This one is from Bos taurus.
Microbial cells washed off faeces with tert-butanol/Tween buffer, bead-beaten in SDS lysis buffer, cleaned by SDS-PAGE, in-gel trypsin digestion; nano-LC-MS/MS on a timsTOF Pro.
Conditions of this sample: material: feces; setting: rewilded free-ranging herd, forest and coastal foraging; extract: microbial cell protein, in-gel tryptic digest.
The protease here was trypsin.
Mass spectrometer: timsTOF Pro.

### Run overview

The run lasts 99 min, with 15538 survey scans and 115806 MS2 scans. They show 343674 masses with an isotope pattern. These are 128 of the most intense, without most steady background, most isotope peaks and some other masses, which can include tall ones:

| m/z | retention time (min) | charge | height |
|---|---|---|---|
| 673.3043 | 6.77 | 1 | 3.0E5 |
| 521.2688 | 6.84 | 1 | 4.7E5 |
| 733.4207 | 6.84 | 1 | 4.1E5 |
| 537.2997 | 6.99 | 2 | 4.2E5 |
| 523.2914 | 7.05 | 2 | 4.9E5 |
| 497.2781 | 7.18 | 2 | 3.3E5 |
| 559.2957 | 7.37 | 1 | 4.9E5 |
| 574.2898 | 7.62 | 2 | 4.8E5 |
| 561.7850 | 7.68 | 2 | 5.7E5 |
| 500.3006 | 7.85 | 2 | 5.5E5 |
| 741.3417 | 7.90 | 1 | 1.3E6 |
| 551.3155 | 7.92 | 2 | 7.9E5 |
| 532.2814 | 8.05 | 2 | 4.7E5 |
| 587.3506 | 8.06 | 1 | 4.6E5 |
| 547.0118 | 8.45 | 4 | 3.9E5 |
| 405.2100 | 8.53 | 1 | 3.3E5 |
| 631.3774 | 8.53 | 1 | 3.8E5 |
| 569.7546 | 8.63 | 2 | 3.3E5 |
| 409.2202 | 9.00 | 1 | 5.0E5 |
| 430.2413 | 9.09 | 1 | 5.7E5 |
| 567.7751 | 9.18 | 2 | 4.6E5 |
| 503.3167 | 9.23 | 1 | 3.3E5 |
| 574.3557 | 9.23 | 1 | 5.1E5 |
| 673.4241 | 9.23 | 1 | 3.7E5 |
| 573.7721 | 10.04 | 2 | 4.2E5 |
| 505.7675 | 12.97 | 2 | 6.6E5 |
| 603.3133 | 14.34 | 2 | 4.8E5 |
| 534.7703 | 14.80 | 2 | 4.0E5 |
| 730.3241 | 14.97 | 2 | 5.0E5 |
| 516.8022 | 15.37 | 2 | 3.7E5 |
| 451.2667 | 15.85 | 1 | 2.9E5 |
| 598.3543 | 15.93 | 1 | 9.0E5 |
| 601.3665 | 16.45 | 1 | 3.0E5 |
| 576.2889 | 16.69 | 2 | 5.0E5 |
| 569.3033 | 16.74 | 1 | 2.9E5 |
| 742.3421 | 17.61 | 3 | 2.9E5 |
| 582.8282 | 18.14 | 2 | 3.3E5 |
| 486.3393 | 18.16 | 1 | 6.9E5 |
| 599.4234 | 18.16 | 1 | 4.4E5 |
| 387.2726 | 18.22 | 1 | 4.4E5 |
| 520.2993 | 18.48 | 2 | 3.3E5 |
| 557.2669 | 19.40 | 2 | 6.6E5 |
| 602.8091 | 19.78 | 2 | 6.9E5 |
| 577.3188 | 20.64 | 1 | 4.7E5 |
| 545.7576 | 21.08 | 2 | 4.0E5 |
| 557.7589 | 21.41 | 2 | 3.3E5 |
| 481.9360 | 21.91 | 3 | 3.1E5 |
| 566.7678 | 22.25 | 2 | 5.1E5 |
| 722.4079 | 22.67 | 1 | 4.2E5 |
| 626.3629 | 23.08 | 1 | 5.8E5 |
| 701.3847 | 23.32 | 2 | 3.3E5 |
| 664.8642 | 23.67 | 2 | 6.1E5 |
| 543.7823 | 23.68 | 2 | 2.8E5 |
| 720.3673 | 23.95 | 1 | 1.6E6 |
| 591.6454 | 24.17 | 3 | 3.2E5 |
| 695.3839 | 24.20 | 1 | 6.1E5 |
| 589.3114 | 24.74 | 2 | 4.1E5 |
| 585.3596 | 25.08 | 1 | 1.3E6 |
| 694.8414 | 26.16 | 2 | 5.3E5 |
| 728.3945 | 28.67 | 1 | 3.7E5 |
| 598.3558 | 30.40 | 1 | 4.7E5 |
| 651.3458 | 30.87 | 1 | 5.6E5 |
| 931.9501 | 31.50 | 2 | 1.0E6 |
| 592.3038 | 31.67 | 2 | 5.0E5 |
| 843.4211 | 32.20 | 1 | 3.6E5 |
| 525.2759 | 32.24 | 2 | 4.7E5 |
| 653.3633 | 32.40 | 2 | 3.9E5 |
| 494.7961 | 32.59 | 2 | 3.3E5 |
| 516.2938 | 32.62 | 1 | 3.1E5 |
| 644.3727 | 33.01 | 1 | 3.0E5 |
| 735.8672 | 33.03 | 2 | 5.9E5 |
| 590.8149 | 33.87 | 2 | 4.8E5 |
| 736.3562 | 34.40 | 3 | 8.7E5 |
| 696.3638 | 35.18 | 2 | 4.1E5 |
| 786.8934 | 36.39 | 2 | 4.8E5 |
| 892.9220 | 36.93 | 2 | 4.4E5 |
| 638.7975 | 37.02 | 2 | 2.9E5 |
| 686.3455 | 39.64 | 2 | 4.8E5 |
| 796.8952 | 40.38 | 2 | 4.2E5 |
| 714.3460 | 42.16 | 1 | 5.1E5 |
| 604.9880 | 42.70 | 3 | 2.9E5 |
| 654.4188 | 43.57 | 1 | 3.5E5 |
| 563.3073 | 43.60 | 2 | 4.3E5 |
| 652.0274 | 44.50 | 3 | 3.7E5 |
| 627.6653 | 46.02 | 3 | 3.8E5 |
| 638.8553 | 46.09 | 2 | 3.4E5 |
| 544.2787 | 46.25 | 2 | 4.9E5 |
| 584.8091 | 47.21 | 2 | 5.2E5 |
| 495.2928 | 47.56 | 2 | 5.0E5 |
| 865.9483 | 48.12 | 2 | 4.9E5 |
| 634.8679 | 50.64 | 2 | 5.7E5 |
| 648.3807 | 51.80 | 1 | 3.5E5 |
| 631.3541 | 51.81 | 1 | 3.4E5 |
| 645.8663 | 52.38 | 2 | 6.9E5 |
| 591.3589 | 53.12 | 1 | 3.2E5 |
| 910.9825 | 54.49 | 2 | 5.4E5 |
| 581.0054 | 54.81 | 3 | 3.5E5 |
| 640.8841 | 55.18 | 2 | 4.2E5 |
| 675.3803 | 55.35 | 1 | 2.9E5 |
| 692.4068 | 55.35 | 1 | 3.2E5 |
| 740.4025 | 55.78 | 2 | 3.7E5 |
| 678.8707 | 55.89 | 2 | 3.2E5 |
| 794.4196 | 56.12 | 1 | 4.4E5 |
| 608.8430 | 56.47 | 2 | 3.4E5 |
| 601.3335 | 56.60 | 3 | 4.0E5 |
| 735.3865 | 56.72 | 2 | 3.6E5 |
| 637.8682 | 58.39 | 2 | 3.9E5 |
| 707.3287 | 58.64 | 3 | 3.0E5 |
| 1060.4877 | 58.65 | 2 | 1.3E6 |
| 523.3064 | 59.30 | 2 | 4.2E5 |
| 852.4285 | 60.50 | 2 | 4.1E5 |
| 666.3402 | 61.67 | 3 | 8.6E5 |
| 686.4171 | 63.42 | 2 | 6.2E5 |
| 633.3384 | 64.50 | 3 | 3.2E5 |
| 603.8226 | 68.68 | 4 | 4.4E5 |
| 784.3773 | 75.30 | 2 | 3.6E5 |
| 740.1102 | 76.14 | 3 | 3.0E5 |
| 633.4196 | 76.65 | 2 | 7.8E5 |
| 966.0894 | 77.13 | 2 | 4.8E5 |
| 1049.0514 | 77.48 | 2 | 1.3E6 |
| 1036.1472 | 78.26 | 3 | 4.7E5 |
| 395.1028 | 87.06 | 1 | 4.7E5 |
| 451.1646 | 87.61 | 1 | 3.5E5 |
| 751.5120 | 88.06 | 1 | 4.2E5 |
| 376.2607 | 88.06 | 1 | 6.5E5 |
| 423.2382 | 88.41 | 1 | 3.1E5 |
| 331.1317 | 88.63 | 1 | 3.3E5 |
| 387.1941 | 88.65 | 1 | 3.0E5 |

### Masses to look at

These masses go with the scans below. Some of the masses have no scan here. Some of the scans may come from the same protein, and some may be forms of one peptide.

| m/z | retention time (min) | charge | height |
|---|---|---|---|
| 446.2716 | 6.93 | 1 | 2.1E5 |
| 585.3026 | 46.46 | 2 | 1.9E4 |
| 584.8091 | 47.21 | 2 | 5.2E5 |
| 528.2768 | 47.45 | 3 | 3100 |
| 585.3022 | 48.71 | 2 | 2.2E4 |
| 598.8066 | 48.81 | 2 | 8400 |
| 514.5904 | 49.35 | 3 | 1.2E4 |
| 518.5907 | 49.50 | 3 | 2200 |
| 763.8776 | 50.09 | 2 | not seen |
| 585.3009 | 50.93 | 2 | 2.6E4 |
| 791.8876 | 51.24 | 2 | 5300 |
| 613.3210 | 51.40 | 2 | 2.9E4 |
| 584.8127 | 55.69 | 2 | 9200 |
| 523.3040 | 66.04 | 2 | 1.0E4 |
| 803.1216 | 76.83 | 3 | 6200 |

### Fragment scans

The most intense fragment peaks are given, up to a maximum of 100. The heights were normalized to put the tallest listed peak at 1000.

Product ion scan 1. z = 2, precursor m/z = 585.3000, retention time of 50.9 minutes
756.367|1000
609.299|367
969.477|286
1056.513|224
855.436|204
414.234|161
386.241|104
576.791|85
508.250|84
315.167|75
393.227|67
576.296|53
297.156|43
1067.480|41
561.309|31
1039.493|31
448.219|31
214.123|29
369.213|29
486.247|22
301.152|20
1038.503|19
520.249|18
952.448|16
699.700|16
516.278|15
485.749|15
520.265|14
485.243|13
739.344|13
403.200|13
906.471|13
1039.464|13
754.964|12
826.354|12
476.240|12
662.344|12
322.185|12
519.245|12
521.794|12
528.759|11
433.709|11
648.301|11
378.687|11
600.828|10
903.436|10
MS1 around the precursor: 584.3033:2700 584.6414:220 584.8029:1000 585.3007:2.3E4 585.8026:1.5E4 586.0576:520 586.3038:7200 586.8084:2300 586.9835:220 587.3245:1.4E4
Putative IDs:
1. ISNVFTN[+0.9840]AFR	very strong
Source protein: Myeloperoxidase (MPO, A6QPT4)
Annotated peaks:
297.16 → b3-18
301.15 → int. SNV
315.17 → b3
322.19 → y2
378.69 → y6^2+
386.24 → a4
393.23 → y3
414.23 → b4
448.22 → int. SNVF
476.24 → y8-18^2+
485.24 → y8^2+
508.25 → y4
520.25 → y9-17^2+
528.76 → y9^2+
561.31 → b5
576.30 → precursor-18^2+
576.79 → precursor-17^2+
609.30 → y5
662.34 → b6
739.34 → y6-17
756.37 → y6
855.44 → y7
952.45 → y8-17
969.48 → y8
1038.50 → y9-18
1039.49 → y9-17
1056.51 → y9

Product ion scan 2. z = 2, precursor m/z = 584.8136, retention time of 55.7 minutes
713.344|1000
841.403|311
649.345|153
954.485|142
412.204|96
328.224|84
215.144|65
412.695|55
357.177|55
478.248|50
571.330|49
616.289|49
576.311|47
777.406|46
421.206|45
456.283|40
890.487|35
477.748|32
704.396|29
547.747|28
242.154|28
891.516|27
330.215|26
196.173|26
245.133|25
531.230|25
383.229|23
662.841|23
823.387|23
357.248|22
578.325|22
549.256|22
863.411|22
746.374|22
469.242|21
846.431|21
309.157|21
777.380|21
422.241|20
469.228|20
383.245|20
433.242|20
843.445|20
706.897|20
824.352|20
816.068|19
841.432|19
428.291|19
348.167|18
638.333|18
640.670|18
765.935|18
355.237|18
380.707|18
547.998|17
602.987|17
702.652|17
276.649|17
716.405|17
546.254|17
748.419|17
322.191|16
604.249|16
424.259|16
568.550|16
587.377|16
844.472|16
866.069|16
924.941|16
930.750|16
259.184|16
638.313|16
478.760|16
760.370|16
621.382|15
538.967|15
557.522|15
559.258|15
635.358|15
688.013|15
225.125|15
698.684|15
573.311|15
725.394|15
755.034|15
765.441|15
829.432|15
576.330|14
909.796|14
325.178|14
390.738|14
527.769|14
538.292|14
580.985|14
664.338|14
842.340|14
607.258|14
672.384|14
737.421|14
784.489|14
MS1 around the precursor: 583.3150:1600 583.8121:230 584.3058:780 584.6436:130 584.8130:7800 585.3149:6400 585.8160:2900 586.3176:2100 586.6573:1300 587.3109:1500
Putative IDs:
1. TLIQPFM[+15.9949]FR	very strong
Source protein: Myeloperoxidase (MPO, A6QPT4)
Annotated peaks:
322.19 → y2
325.18 → y5-64^2+
328.22 → b3
355.24 → int. LIQ
357.18 → y5^2+
412.70 → y6-17^2+
421.21 → y6^2+
428.29 → a4
456.28 → b4
469.23 → y3
477.75 → y7^2+
616.29 → y4
649.35 → y5-64
713.34 → y5
777.41 → y6-64
829.43 → b7-18
841.40 → y6
890.49 → y7-64
954.49 → y7

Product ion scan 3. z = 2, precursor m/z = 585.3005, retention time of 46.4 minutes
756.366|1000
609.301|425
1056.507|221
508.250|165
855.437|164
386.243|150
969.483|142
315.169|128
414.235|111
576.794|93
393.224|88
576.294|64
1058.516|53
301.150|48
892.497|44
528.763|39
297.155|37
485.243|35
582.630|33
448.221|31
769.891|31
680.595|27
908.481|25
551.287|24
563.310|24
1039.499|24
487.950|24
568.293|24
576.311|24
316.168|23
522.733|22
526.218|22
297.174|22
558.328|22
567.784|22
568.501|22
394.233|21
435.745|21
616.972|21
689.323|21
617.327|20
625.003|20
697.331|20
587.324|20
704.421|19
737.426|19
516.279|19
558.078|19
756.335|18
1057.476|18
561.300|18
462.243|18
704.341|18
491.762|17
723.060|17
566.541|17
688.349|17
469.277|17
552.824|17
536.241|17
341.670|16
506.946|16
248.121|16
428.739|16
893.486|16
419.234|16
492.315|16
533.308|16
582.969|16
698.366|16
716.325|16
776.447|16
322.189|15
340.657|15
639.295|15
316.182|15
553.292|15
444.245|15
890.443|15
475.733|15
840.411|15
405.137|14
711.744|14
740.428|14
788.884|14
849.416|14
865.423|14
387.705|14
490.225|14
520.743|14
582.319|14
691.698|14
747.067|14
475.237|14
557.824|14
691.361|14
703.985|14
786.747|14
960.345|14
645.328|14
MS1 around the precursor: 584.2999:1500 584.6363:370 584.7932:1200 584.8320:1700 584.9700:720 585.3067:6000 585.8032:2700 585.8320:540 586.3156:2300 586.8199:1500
The same precursor as scan 1, but 5 min earlier. Shared peaks include scan 1's y4, y5, y6, y7, y8, y8^2+, y9 and y9^2+.
Putative IDs:
1. ISNVFTN[+0.9840]AFR	very strong
Source protein: Myeloperoxidase (MPO, A6QPT4)
Annotated peaks:
297.16 → b3-18
301.15 → int. SNV
315.17 → b3
322.19 → y2
386.24 → a4
393.22 → y3
414.24 → b4
448.22 → int. SNVF
485.24 → y8^2+
508.25 → y4
528.76 → y9^2+
533.31 → a5
561.30 → b5
576.29 → precursor-18^2+
576.79 → precursor-17^2+
609.30 → y5
645.33 → b6-17
756.37 → y6
855.44 → y7
969.48 → y8
1039.50 → y9-17
1056.51 → y9

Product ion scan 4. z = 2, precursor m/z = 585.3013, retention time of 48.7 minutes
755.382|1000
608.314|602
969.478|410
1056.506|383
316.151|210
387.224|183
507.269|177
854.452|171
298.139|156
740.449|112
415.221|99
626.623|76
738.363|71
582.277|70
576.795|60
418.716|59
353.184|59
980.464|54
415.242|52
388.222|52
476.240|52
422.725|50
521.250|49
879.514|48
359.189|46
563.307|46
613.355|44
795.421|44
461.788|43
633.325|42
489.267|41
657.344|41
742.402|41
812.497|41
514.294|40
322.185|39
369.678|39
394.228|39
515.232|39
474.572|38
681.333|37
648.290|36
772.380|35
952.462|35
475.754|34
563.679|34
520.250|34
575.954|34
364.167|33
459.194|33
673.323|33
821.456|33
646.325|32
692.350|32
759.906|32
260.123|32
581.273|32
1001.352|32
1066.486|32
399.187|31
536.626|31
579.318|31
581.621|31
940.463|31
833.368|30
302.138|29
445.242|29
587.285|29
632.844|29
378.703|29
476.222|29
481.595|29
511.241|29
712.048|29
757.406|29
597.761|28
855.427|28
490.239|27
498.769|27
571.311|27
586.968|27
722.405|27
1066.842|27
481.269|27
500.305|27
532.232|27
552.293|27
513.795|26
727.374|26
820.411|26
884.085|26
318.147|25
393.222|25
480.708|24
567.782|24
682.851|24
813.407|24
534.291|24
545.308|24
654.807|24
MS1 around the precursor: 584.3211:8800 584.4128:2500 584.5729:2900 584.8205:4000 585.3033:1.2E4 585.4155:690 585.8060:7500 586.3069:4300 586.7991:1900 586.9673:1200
Same precursor as scan 3, but 2 min later. A modification may sit on another residue here, which would move the fragments between the two sites. The peaks in common include that scan's y2, y3, y8 and y9.
Putative IDs:
1. ISN[+0.9840]VFTNAFR	very strong
Source protein: Myeloperoxidase (MPO, A6QPT4)
Annotated peaks:
298.14 → b3-18
316.15 → b3
322.19 → y2
369.68 → y6-17^2+
387.22 → a4
393.22 → y3
415.22 → b4
418.72 → y7-18^2+
476.24 → y8-18^2+
490.24 → y4-17
507.27 → y4
520.25 → y9-17^2+
576.80 → precursor-17^2+
608.31 → y5
738.36 → y6-17
755.38 → y6
854.45 → y7
952.46 → y8-17
969.48 → y8
1056.51 → y9

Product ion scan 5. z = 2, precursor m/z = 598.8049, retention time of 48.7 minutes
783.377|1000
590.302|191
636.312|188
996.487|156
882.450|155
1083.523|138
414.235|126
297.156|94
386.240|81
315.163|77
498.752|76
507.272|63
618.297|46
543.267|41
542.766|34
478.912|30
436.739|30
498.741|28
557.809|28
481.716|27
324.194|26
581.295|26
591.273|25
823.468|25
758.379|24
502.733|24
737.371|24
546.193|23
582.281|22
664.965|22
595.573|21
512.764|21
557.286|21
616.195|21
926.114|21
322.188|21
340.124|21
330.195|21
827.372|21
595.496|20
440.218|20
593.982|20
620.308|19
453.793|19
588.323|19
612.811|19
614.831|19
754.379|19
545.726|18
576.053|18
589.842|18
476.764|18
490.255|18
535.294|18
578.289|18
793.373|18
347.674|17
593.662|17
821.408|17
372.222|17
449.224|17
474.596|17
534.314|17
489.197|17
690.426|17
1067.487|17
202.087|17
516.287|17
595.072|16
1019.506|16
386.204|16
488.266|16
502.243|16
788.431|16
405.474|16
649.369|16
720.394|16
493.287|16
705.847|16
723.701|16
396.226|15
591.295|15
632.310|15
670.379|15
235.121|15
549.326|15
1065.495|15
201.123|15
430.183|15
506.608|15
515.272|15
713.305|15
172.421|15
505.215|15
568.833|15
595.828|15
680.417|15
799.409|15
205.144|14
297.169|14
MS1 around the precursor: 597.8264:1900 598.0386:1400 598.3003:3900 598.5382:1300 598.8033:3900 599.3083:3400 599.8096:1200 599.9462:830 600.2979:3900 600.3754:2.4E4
Relative to scan 4, this peptide measures about 27.01 Da heavier. The peaks in common include that scan's y2 and y4. Moved by the same mass: scan 4's y8 to 996.49, y9 to 1083.52.
Putative IDs:
1. ISNVFT[+27.9949]NAFR	strong
Source protein: Myeloperoxidase (MPO, A6QPT4)
Annotated peaks:
201.12 → b2
297.16 → b3-18
315.16 → b3
322.19 → y2
386.24 → a4
396.23 → b4-18
414.24 → b4
498.75 → y8^2+
507.27 → y4
590.30 → precursor-17^2+
618.30 → y5-18
636.31 → y5
783.38 → y6
882.45 → y7
996.49 → y8
1065.50 → y9-18
1083.52 → y9

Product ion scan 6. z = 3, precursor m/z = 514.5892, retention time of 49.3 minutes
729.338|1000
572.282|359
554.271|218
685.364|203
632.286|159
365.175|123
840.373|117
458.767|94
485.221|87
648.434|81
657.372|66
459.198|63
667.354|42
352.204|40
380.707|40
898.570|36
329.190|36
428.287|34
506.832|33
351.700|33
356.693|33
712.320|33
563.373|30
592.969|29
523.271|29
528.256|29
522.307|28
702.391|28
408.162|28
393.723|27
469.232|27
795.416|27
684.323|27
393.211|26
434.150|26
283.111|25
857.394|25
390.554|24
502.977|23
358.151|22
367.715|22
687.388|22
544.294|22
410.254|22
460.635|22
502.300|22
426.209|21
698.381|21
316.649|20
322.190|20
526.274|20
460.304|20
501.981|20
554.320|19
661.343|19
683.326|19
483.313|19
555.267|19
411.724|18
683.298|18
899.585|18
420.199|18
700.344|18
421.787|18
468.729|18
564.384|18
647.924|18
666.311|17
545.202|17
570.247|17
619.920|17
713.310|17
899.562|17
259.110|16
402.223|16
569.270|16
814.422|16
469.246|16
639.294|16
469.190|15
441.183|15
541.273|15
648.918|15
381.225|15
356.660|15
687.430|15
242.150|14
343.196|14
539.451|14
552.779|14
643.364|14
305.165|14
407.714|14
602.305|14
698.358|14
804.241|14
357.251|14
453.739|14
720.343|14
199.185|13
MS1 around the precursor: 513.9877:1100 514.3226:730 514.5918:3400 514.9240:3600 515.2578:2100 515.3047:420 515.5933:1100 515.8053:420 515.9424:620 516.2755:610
Putative IDs:
1. YGHTLIQPFM[+31.9898]FR	strong
Source protein: Myeloperoxidase (MPO, A6QPT4)
Annotated peaks:
242.15 → int. IQ
305.17 → y2-17
316.65 → y4^2+
322.19 → y2
356.66 → y5-17^2+
358.15 → b3
365.18 → y5^2+
441.18 → b4-18
459.20 → b4
485.22 → y3
554.27 → b5-18
572.28 → b5
632.29 → y4
657.37 → a6
661.34 → y10^2+
667.35 → b6-18
684.32 → b11^2+
685.36 → b6
712.32 → y5-17
729.34 → y5
795.42 → b7-18
840.37 → y6-17
857.39 → y6

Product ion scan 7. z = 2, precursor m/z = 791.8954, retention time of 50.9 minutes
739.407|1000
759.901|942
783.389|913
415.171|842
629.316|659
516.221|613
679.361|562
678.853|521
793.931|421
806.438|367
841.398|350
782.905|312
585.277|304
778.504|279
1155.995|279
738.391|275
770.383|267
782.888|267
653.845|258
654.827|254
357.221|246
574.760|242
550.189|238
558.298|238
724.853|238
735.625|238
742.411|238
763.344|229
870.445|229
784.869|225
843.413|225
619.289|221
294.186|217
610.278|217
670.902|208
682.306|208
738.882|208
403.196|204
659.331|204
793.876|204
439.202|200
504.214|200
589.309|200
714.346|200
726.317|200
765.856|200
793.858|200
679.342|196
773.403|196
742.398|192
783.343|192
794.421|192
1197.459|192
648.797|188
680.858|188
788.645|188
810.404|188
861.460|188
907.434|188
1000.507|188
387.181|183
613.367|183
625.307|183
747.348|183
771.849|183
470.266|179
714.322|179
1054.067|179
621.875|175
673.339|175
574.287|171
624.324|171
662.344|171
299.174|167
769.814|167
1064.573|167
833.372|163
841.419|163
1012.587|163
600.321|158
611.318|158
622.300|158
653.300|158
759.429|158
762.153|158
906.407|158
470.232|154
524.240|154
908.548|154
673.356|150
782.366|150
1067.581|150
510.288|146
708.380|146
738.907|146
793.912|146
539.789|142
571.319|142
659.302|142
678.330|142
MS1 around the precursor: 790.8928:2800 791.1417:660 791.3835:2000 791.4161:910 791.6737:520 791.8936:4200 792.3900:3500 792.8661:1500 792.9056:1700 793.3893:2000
Putative IDs: unassigned

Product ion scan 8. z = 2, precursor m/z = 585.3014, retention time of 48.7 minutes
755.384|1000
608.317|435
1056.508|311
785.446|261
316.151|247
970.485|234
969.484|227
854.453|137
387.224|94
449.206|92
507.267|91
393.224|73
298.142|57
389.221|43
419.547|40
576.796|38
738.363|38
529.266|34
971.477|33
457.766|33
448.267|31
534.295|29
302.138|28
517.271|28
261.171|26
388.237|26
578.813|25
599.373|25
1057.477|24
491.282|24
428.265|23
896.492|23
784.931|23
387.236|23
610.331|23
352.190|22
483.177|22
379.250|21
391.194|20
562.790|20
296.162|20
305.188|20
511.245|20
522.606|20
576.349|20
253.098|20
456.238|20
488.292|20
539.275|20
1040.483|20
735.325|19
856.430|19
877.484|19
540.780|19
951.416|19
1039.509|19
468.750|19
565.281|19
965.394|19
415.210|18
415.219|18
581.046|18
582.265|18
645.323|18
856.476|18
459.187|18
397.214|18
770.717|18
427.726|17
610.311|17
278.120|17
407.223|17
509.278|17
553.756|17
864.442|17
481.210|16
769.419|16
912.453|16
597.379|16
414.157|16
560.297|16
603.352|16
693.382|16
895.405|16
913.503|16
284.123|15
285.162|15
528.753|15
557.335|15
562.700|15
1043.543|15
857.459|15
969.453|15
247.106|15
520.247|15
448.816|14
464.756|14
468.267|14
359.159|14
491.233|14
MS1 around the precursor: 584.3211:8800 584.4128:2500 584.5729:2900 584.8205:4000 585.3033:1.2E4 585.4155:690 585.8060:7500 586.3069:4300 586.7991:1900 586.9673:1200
The same precursor as scan 4 and at about the same time. Shared peaks include scan 4's b4, y3, y4, y5, y6, y7, y8 and y9.
Putative IDs:
1. ISN[+0.9840]VFTNAFR	very strong
Source protein: Myeloperoxidase (MPO, A6QPT4)
Annotated peaks:
298.14 → b3-18
316.15 → b3
387.22 → a4
393.22 → y3
397.21 → b4-18
415.22 → b4
427.73 → y7^2+
449.21 → int. SN[+0.9840]VF
507.27 → y4
520.25 → y9-17^2+
528.75 → y9^2+
576.80 → precursor-17^2+
608.32 → y5
645.32 → b6-18
738.36 → y6-17
755.38 → y6
854.45 → y7
969.48 → y8
970.49 → y8 M+1
1056.51 → y9

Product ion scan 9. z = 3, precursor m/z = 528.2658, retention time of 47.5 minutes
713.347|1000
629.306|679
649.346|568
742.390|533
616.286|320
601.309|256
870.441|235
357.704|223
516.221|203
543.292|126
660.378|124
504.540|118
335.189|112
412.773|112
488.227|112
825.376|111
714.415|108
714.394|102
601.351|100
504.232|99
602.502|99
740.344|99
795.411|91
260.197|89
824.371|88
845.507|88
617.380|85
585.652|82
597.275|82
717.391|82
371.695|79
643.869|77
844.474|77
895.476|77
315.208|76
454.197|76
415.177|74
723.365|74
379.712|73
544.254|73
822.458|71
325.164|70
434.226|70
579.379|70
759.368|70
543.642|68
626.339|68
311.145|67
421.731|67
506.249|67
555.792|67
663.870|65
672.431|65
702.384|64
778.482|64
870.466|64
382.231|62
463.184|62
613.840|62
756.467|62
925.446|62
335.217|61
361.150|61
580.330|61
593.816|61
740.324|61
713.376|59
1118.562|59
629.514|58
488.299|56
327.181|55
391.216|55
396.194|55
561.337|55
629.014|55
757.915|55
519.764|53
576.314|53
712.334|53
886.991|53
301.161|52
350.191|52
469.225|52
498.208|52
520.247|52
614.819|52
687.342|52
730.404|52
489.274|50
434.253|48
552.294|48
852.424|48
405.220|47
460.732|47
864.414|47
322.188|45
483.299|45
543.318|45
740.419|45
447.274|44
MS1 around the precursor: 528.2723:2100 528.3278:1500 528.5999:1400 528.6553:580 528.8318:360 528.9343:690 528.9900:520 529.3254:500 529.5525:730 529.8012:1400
Putative IDs:
1. [+57.0215]-YGHTLIQPFM[+15.9949]FR	weak
2. YGH[+57.0215]TLIQPFM[+15.9949]FR	very weak
Positional isomers that this scan does not fully resolve.
Source protein: Myeloperoxidase (MPO, A6QPT4), if the peptide is right
Annotated peaks for the leading candidate:
322.19 → y2
371.70 → b6^2+
415.18 → b3
469.23 → y3
488.23 → a4
498.21 → b4-18
516.22 → b4
552.29 → y4-64
601.31 → a5
616.29 → y4
629.31 → b5
649.35 → y5-64
713.35 → y5
714.39 → a6
742.39 → b6
824.37 → y6-17
870.44 → b7

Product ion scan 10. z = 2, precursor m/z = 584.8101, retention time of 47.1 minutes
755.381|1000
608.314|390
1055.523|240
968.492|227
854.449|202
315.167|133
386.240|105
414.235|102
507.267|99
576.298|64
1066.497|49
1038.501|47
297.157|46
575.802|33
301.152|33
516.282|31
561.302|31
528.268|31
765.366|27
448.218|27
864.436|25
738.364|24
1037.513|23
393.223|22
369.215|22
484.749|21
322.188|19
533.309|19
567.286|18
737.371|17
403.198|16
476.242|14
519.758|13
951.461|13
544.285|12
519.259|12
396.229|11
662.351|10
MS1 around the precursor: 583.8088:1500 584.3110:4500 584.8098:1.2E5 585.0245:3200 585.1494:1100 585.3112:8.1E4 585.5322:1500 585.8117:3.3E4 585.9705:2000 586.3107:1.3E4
Against scan 1, this peptide measures about 0.98 Da lighter. Shared peaks include scan 1's b3, b4, b5, b6, y2 and y3. Shifted by that mass: that scan's y4 to 507.27, y5 to 608.31, y6 to 755.38, y7 to 854.45, y8 to 968.49.
Putative IDs:
1. ISNVFTNAFR	very strong
Source protein: Myeloperoxidase (MPO, A6QPT4)
Annotated peaks:
297.16 → b3-18
301.15 → int. SNV
315.17 → b3
322.19 → y2
386.24 → a4
393.22 → y3
414.24 → b4
448.22 → int. SNVF
484.75 → y8^2+
507.27 → y4
519.26 → y9-18^2+
519.76 → y9-17^2+
528.27 → y9^2+
533.31 → a5
561.30 → b5
575.80 → precursor-18^2+
576.30 → precursor-17^2+
608.31 → y5
662.35 → b6
737.37 → y6-18
755.38 → y6
854.45 → y7
951.46 → y8-17
968.49 → y8
1037.51 → y9-18
1038.50 → y9-17
1055.52 → y9

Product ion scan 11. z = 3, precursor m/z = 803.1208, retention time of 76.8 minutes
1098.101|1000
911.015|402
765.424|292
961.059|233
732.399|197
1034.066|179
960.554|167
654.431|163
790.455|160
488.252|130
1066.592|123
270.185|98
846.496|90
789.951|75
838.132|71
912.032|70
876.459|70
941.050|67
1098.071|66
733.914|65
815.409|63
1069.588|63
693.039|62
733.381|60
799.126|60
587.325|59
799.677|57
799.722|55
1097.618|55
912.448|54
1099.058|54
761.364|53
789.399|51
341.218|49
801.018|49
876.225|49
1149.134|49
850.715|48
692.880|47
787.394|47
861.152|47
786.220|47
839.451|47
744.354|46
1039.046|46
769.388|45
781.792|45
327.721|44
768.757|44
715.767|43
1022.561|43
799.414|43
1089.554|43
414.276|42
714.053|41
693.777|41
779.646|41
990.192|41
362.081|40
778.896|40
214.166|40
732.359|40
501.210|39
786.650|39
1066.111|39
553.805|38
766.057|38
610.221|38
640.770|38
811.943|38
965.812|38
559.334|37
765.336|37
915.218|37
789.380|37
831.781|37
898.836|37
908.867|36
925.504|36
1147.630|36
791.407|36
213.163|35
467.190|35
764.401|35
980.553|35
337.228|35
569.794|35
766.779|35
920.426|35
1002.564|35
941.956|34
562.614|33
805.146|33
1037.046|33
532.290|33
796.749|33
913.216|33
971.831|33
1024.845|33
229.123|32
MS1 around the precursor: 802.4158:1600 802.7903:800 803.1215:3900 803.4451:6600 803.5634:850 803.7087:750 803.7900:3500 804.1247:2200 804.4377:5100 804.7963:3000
Putative IDs:
1. IVGAM[+15.9949]VQ[+0.9840]IITYRDYLPLVLGR	strong
Source protein: Myeloperoxidase (MPO, A6QPT4)
Annotated peaks:
213.16 → b2
270.19 → b3
327.72 → y6^2+
341.22 → b4
488.25 → b5
587.33 → b6
654.43 → y6
732.40 → y19^3+
765.42 → y20^3+
781.79 → precursor-64^3+
789.95 → y13^2+
846.50 → y14^2+
911.02 → y15^2+
925.50 → b9-17
960.55 → y16^2+
961.06 → y16^2+ M+1
1034.07 → y17^2+
1069.59 → y18^2+
1098.10 → y19^2+
1147.63 → y20^2+

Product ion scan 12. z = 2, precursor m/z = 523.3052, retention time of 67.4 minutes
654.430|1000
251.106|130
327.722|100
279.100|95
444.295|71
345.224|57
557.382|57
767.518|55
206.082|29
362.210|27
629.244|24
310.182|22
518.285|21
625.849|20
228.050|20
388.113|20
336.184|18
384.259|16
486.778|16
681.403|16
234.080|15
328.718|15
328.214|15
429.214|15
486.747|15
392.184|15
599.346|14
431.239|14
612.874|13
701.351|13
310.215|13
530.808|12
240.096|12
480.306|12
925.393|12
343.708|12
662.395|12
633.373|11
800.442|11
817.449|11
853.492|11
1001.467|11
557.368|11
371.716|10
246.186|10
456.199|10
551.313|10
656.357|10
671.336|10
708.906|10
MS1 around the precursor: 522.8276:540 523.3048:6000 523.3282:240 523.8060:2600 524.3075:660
Putative IDs:
1. DYLPLVLGR	very strong
Source protein: Myeloperoxidase (MPO, A6QPT4)
Annotated peaks:
251.11 → a2
279.10 → b2
310.22 → int. PLV
327.72 → y6^2+
345.22 → y3
384.26 → y7^2+
392.18 → b3
444.30 → y4
557.38 → y5
654.43 → y6
767.52 → y7
853.49 → b8-18

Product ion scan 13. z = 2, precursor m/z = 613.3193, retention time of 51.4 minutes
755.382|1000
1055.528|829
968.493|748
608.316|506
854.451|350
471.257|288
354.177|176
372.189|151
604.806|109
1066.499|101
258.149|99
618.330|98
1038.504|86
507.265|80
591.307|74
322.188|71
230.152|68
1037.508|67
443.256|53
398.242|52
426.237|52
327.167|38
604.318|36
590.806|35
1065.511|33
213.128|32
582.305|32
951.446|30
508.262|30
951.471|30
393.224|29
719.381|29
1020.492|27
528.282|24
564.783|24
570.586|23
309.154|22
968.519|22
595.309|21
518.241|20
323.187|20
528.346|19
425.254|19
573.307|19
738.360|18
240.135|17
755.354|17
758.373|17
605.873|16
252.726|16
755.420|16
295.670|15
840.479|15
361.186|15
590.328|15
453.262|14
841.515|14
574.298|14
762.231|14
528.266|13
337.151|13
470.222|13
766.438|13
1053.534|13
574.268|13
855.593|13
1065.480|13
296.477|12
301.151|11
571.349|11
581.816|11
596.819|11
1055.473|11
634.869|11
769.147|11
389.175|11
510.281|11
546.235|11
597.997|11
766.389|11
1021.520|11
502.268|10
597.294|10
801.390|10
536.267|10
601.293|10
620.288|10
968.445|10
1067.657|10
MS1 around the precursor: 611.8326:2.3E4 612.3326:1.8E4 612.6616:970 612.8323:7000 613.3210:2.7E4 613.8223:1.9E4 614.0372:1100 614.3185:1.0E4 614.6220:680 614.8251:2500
Relative to scan 10, this peptide measures about 57.02 Da heavier. Recurring here: that scan's y3, y4, y5, y6, y7, y8, y9 and y9^2+. Moved by the same mass: that scan's b3 to 372.19, b4 to 471.26, b5 to 618.33, b6 to 719.38.
Putative IDs:
1. [+57.0215]-ISNVFTNAFR	strong
Source protein: Myeloperoxidase (MPO, A6QPT4)
Annotated peaks:
230.15 → a2
240.14 → b2-18
258.15 → b2
301.15 → int. SNV
322.19 → y2
354.18 → b3-18
361.19 → int. NVF
372.19 → b3
393.22 → y3
471.26 → b4
507.27 → y4
528.27 → y9^2+
590.33 → a5
601.29 → b5-17
604.32 → precursor-18^2+
604.81 → precursor-17^2+
608.32 → y5
618.33 → b5
719.38 → b6
738.36 → y6-17
755.38 → y6
854.45 → y7
951.47 → y8-17
968.49 → y8
1037.51 → y9-18
1038.50 → y9-17
1055.53 → y9

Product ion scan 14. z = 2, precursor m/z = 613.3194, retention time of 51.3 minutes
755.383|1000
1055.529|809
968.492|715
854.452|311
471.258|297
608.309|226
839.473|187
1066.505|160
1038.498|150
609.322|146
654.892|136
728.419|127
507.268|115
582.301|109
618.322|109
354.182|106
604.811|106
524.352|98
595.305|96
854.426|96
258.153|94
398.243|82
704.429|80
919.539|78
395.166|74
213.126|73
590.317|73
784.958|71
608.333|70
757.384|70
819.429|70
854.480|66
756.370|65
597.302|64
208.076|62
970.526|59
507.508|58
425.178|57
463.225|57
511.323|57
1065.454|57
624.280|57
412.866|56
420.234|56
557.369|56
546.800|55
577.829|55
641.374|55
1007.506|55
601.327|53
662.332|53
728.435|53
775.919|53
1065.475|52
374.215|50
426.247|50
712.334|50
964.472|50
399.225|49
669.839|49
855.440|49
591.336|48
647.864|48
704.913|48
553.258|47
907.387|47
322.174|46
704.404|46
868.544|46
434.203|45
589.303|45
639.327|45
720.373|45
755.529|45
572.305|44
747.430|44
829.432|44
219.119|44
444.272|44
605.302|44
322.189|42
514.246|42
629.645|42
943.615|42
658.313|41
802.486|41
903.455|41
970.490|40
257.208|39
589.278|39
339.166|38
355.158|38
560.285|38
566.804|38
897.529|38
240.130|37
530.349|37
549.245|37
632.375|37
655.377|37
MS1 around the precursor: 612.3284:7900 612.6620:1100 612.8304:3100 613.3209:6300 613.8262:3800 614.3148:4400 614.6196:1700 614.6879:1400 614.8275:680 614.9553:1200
The same precursor as scan 13 and at about the same time. Recurring here: scan 13's b5, y2, y4, y5, y6, y7, y8 and y9.
Putative IDs:
1. [+57.0215]-ISNVFTNAFR	moderate
Source protein: Myeloperoxidase (MPO, A6QPT4), if the peptide is right
Annotated peaks:
240.13 → b2-18
322.19 → y2
354.18 → b3-18
355.16 → b3-17
434.20 → int. FTNA
471.26 → b4
507.27 → y4
604.81 → precursor-17^2+
608.31 → y5
618.32 → b5
755.38 → y6
854.45 → y7
968.49 → y8
1038.50 → y9-17
1055.53 → y9

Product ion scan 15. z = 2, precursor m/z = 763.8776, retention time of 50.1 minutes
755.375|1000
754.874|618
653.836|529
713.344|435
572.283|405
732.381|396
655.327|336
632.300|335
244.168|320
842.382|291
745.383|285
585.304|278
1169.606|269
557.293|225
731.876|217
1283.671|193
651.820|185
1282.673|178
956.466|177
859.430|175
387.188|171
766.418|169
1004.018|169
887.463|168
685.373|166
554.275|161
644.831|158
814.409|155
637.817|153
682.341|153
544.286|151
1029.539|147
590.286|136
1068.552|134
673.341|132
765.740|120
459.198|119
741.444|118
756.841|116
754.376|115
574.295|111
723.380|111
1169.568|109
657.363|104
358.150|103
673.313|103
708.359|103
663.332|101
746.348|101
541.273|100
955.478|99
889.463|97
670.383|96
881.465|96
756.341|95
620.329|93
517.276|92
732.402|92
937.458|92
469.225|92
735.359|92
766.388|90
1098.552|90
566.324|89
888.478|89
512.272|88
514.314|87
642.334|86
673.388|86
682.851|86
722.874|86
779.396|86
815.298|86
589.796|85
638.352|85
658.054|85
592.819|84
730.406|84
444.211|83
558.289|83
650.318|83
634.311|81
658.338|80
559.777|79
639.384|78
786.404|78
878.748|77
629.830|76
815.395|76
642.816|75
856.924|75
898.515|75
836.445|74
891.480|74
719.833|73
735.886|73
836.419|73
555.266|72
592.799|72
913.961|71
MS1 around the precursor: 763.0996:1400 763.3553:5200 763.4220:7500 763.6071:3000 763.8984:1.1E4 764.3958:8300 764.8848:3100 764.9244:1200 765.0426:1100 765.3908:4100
Relative to scan 2, the neutral mass is about 358.13 Da heavier. The peaks in common include that scan's y3 and y5. Shifted by that mass: scan 2's b4 to 814.41 (b7 here).
Putative IDs:
1. YGHTLIQ[+0.9840]PFM[+15.9949]FR	very strong
Source protein: Myeloperoxidase (MPO, A6QPT4)
Annotated peaks:
358.15 → b3
459.20 → b4
469.23 → y3
544.29 → a5
554.28 → b5-18
572.28 → b5
585.30 → y9^2+
644.83 → y10-18^2+
653.84 → y10^2+
673.34 → y11-18^2+
682.34 → y11^2+
685.37 → b6
713.34 → y5
731.88 → precursor-64^2+
754.87 → precursor-18^2+
755.38 → precursor-17^2+
814.41 → b7
842.38 → y6
955.48 → y7
1068.55 → y8
1169.61 → y9

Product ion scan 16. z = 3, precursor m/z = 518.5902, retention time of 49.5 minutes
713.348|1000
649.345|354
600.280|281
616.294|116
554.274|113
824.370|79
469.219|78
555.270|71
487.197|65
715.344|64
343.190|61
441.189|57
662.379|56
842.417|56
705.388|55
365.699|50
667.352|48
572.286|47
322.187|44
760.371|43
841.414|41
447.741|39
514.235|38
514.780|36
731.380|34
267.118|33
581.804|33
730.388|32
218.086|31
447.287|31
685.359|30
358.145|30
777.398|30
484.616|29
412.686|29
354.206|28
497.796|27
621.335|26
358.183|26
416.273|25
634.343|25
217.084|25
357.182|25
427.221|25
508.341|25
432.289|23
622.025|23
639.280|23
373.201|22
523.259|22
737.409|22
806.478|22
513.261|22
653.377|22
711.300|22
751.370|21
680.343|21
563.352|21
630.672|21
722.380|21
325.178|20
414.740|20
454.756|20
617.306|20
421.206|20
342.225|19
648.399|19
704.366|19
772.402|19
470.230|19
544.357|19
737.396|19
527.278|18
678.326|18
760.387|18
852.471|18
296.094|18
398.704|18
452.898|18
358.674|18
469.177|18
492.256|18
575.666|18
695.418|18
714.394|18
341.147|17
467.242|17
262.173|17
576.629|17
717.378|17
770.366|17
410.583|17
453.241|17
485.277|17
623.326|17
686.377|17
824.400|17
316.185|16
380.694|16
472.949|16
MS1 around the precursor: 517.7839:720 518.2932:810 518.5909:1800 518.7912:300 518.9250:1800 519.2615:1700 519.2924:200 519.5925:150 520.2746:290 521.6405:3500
Compared with scan 15, this peptide measures about 27.01 Da heavier. Recurring here: scan 15's b3 and y3. Moved by the same mass, divided by the ion's charge: scan 15's b7 to 841.41, y10^2+ to 667.35.
Putative IDs:
1. YGHT[+27.9949]LIQPFM[+15.9949]FR	moderate
2. [+27.9949]-YGHTLIQPFM[+15.9949]FR	very weak
Positional isomers that this scan does not fully resolve.
Source protein: Myeloperoxidase (MPO, A6QPT4)
Annotated peaks for the leading candidate:
322.19 → y2
357.18 → b6^2+
358.15 → b3
412.69 → y6-17^2+
421.21 → b7^2+
469.18 → b4-18
469.22 → y3
487.20 → b4
600.28 → b5
616.29 → y4
649.35 → y5-64
667.35 → y10^2+
685.36 → a6
713.35 → b6
777.40 → y6-64
824.37 → y6-17
824.40 → b7-17
841.41 → b7

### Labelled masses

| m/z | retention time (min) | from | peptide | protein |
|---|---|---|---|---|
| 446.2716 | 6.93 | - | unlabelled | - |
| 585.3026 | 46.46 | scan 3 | ISNVFTN[+0.9840]AFR | MPO |
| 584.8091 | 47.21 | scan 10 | ISNVFTNAFR | MPO |
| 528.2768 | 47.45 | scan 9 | [+57.0215]-YGHTLIQPFM[+15.9949]FR (only a guess) | MPO, if the peptide is right |
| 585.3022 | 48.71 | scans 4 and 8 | ISN[+0.9840]VFTNAFR | MPO |
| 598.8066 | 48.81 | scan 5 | ISNVFT[+27.9949]NAFR | MPO |
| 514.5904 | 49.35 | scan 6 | YGHTLIQPFM[+31.9898]FR | MPO |
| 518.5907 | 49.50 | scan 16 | YGHT[+27.9949]LIQPFM[+15.9949]FR (site uncertain) | MPO |
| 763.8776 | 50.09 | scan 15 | YGHTLIQ[+0.9840]PFM[+15.9949]FR | MPO |
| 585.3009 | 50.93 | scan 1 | ISNVFTN[+0.9840]AFR | MPO |
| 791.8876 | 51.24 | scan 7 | unlabelled | - |
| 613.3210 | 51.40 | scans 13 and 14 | [+57.0215]-ISNVFTNAFR | MPO |
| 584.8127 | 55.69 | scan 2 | TLIQPFM[+15.9949]FR | MPO |
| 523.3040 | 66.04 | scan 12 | DYLPLVLGR | MPO |
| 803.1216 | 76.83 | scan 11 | IVGAM[+15.9949]VQ[+0.9840]IITYRDYLPLVLGR | MPO |

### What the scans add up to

- Scans 1, 2, 3, 4, 5, 6, 8, 10, 11, 12, 13, 15 and 16: 5 peptides of Myeloperoxidase (MPO, A6QPT4). These scans cover residues 423-443 and 464-485 of its 719 residues. Scans 9 and 14 may belong here too.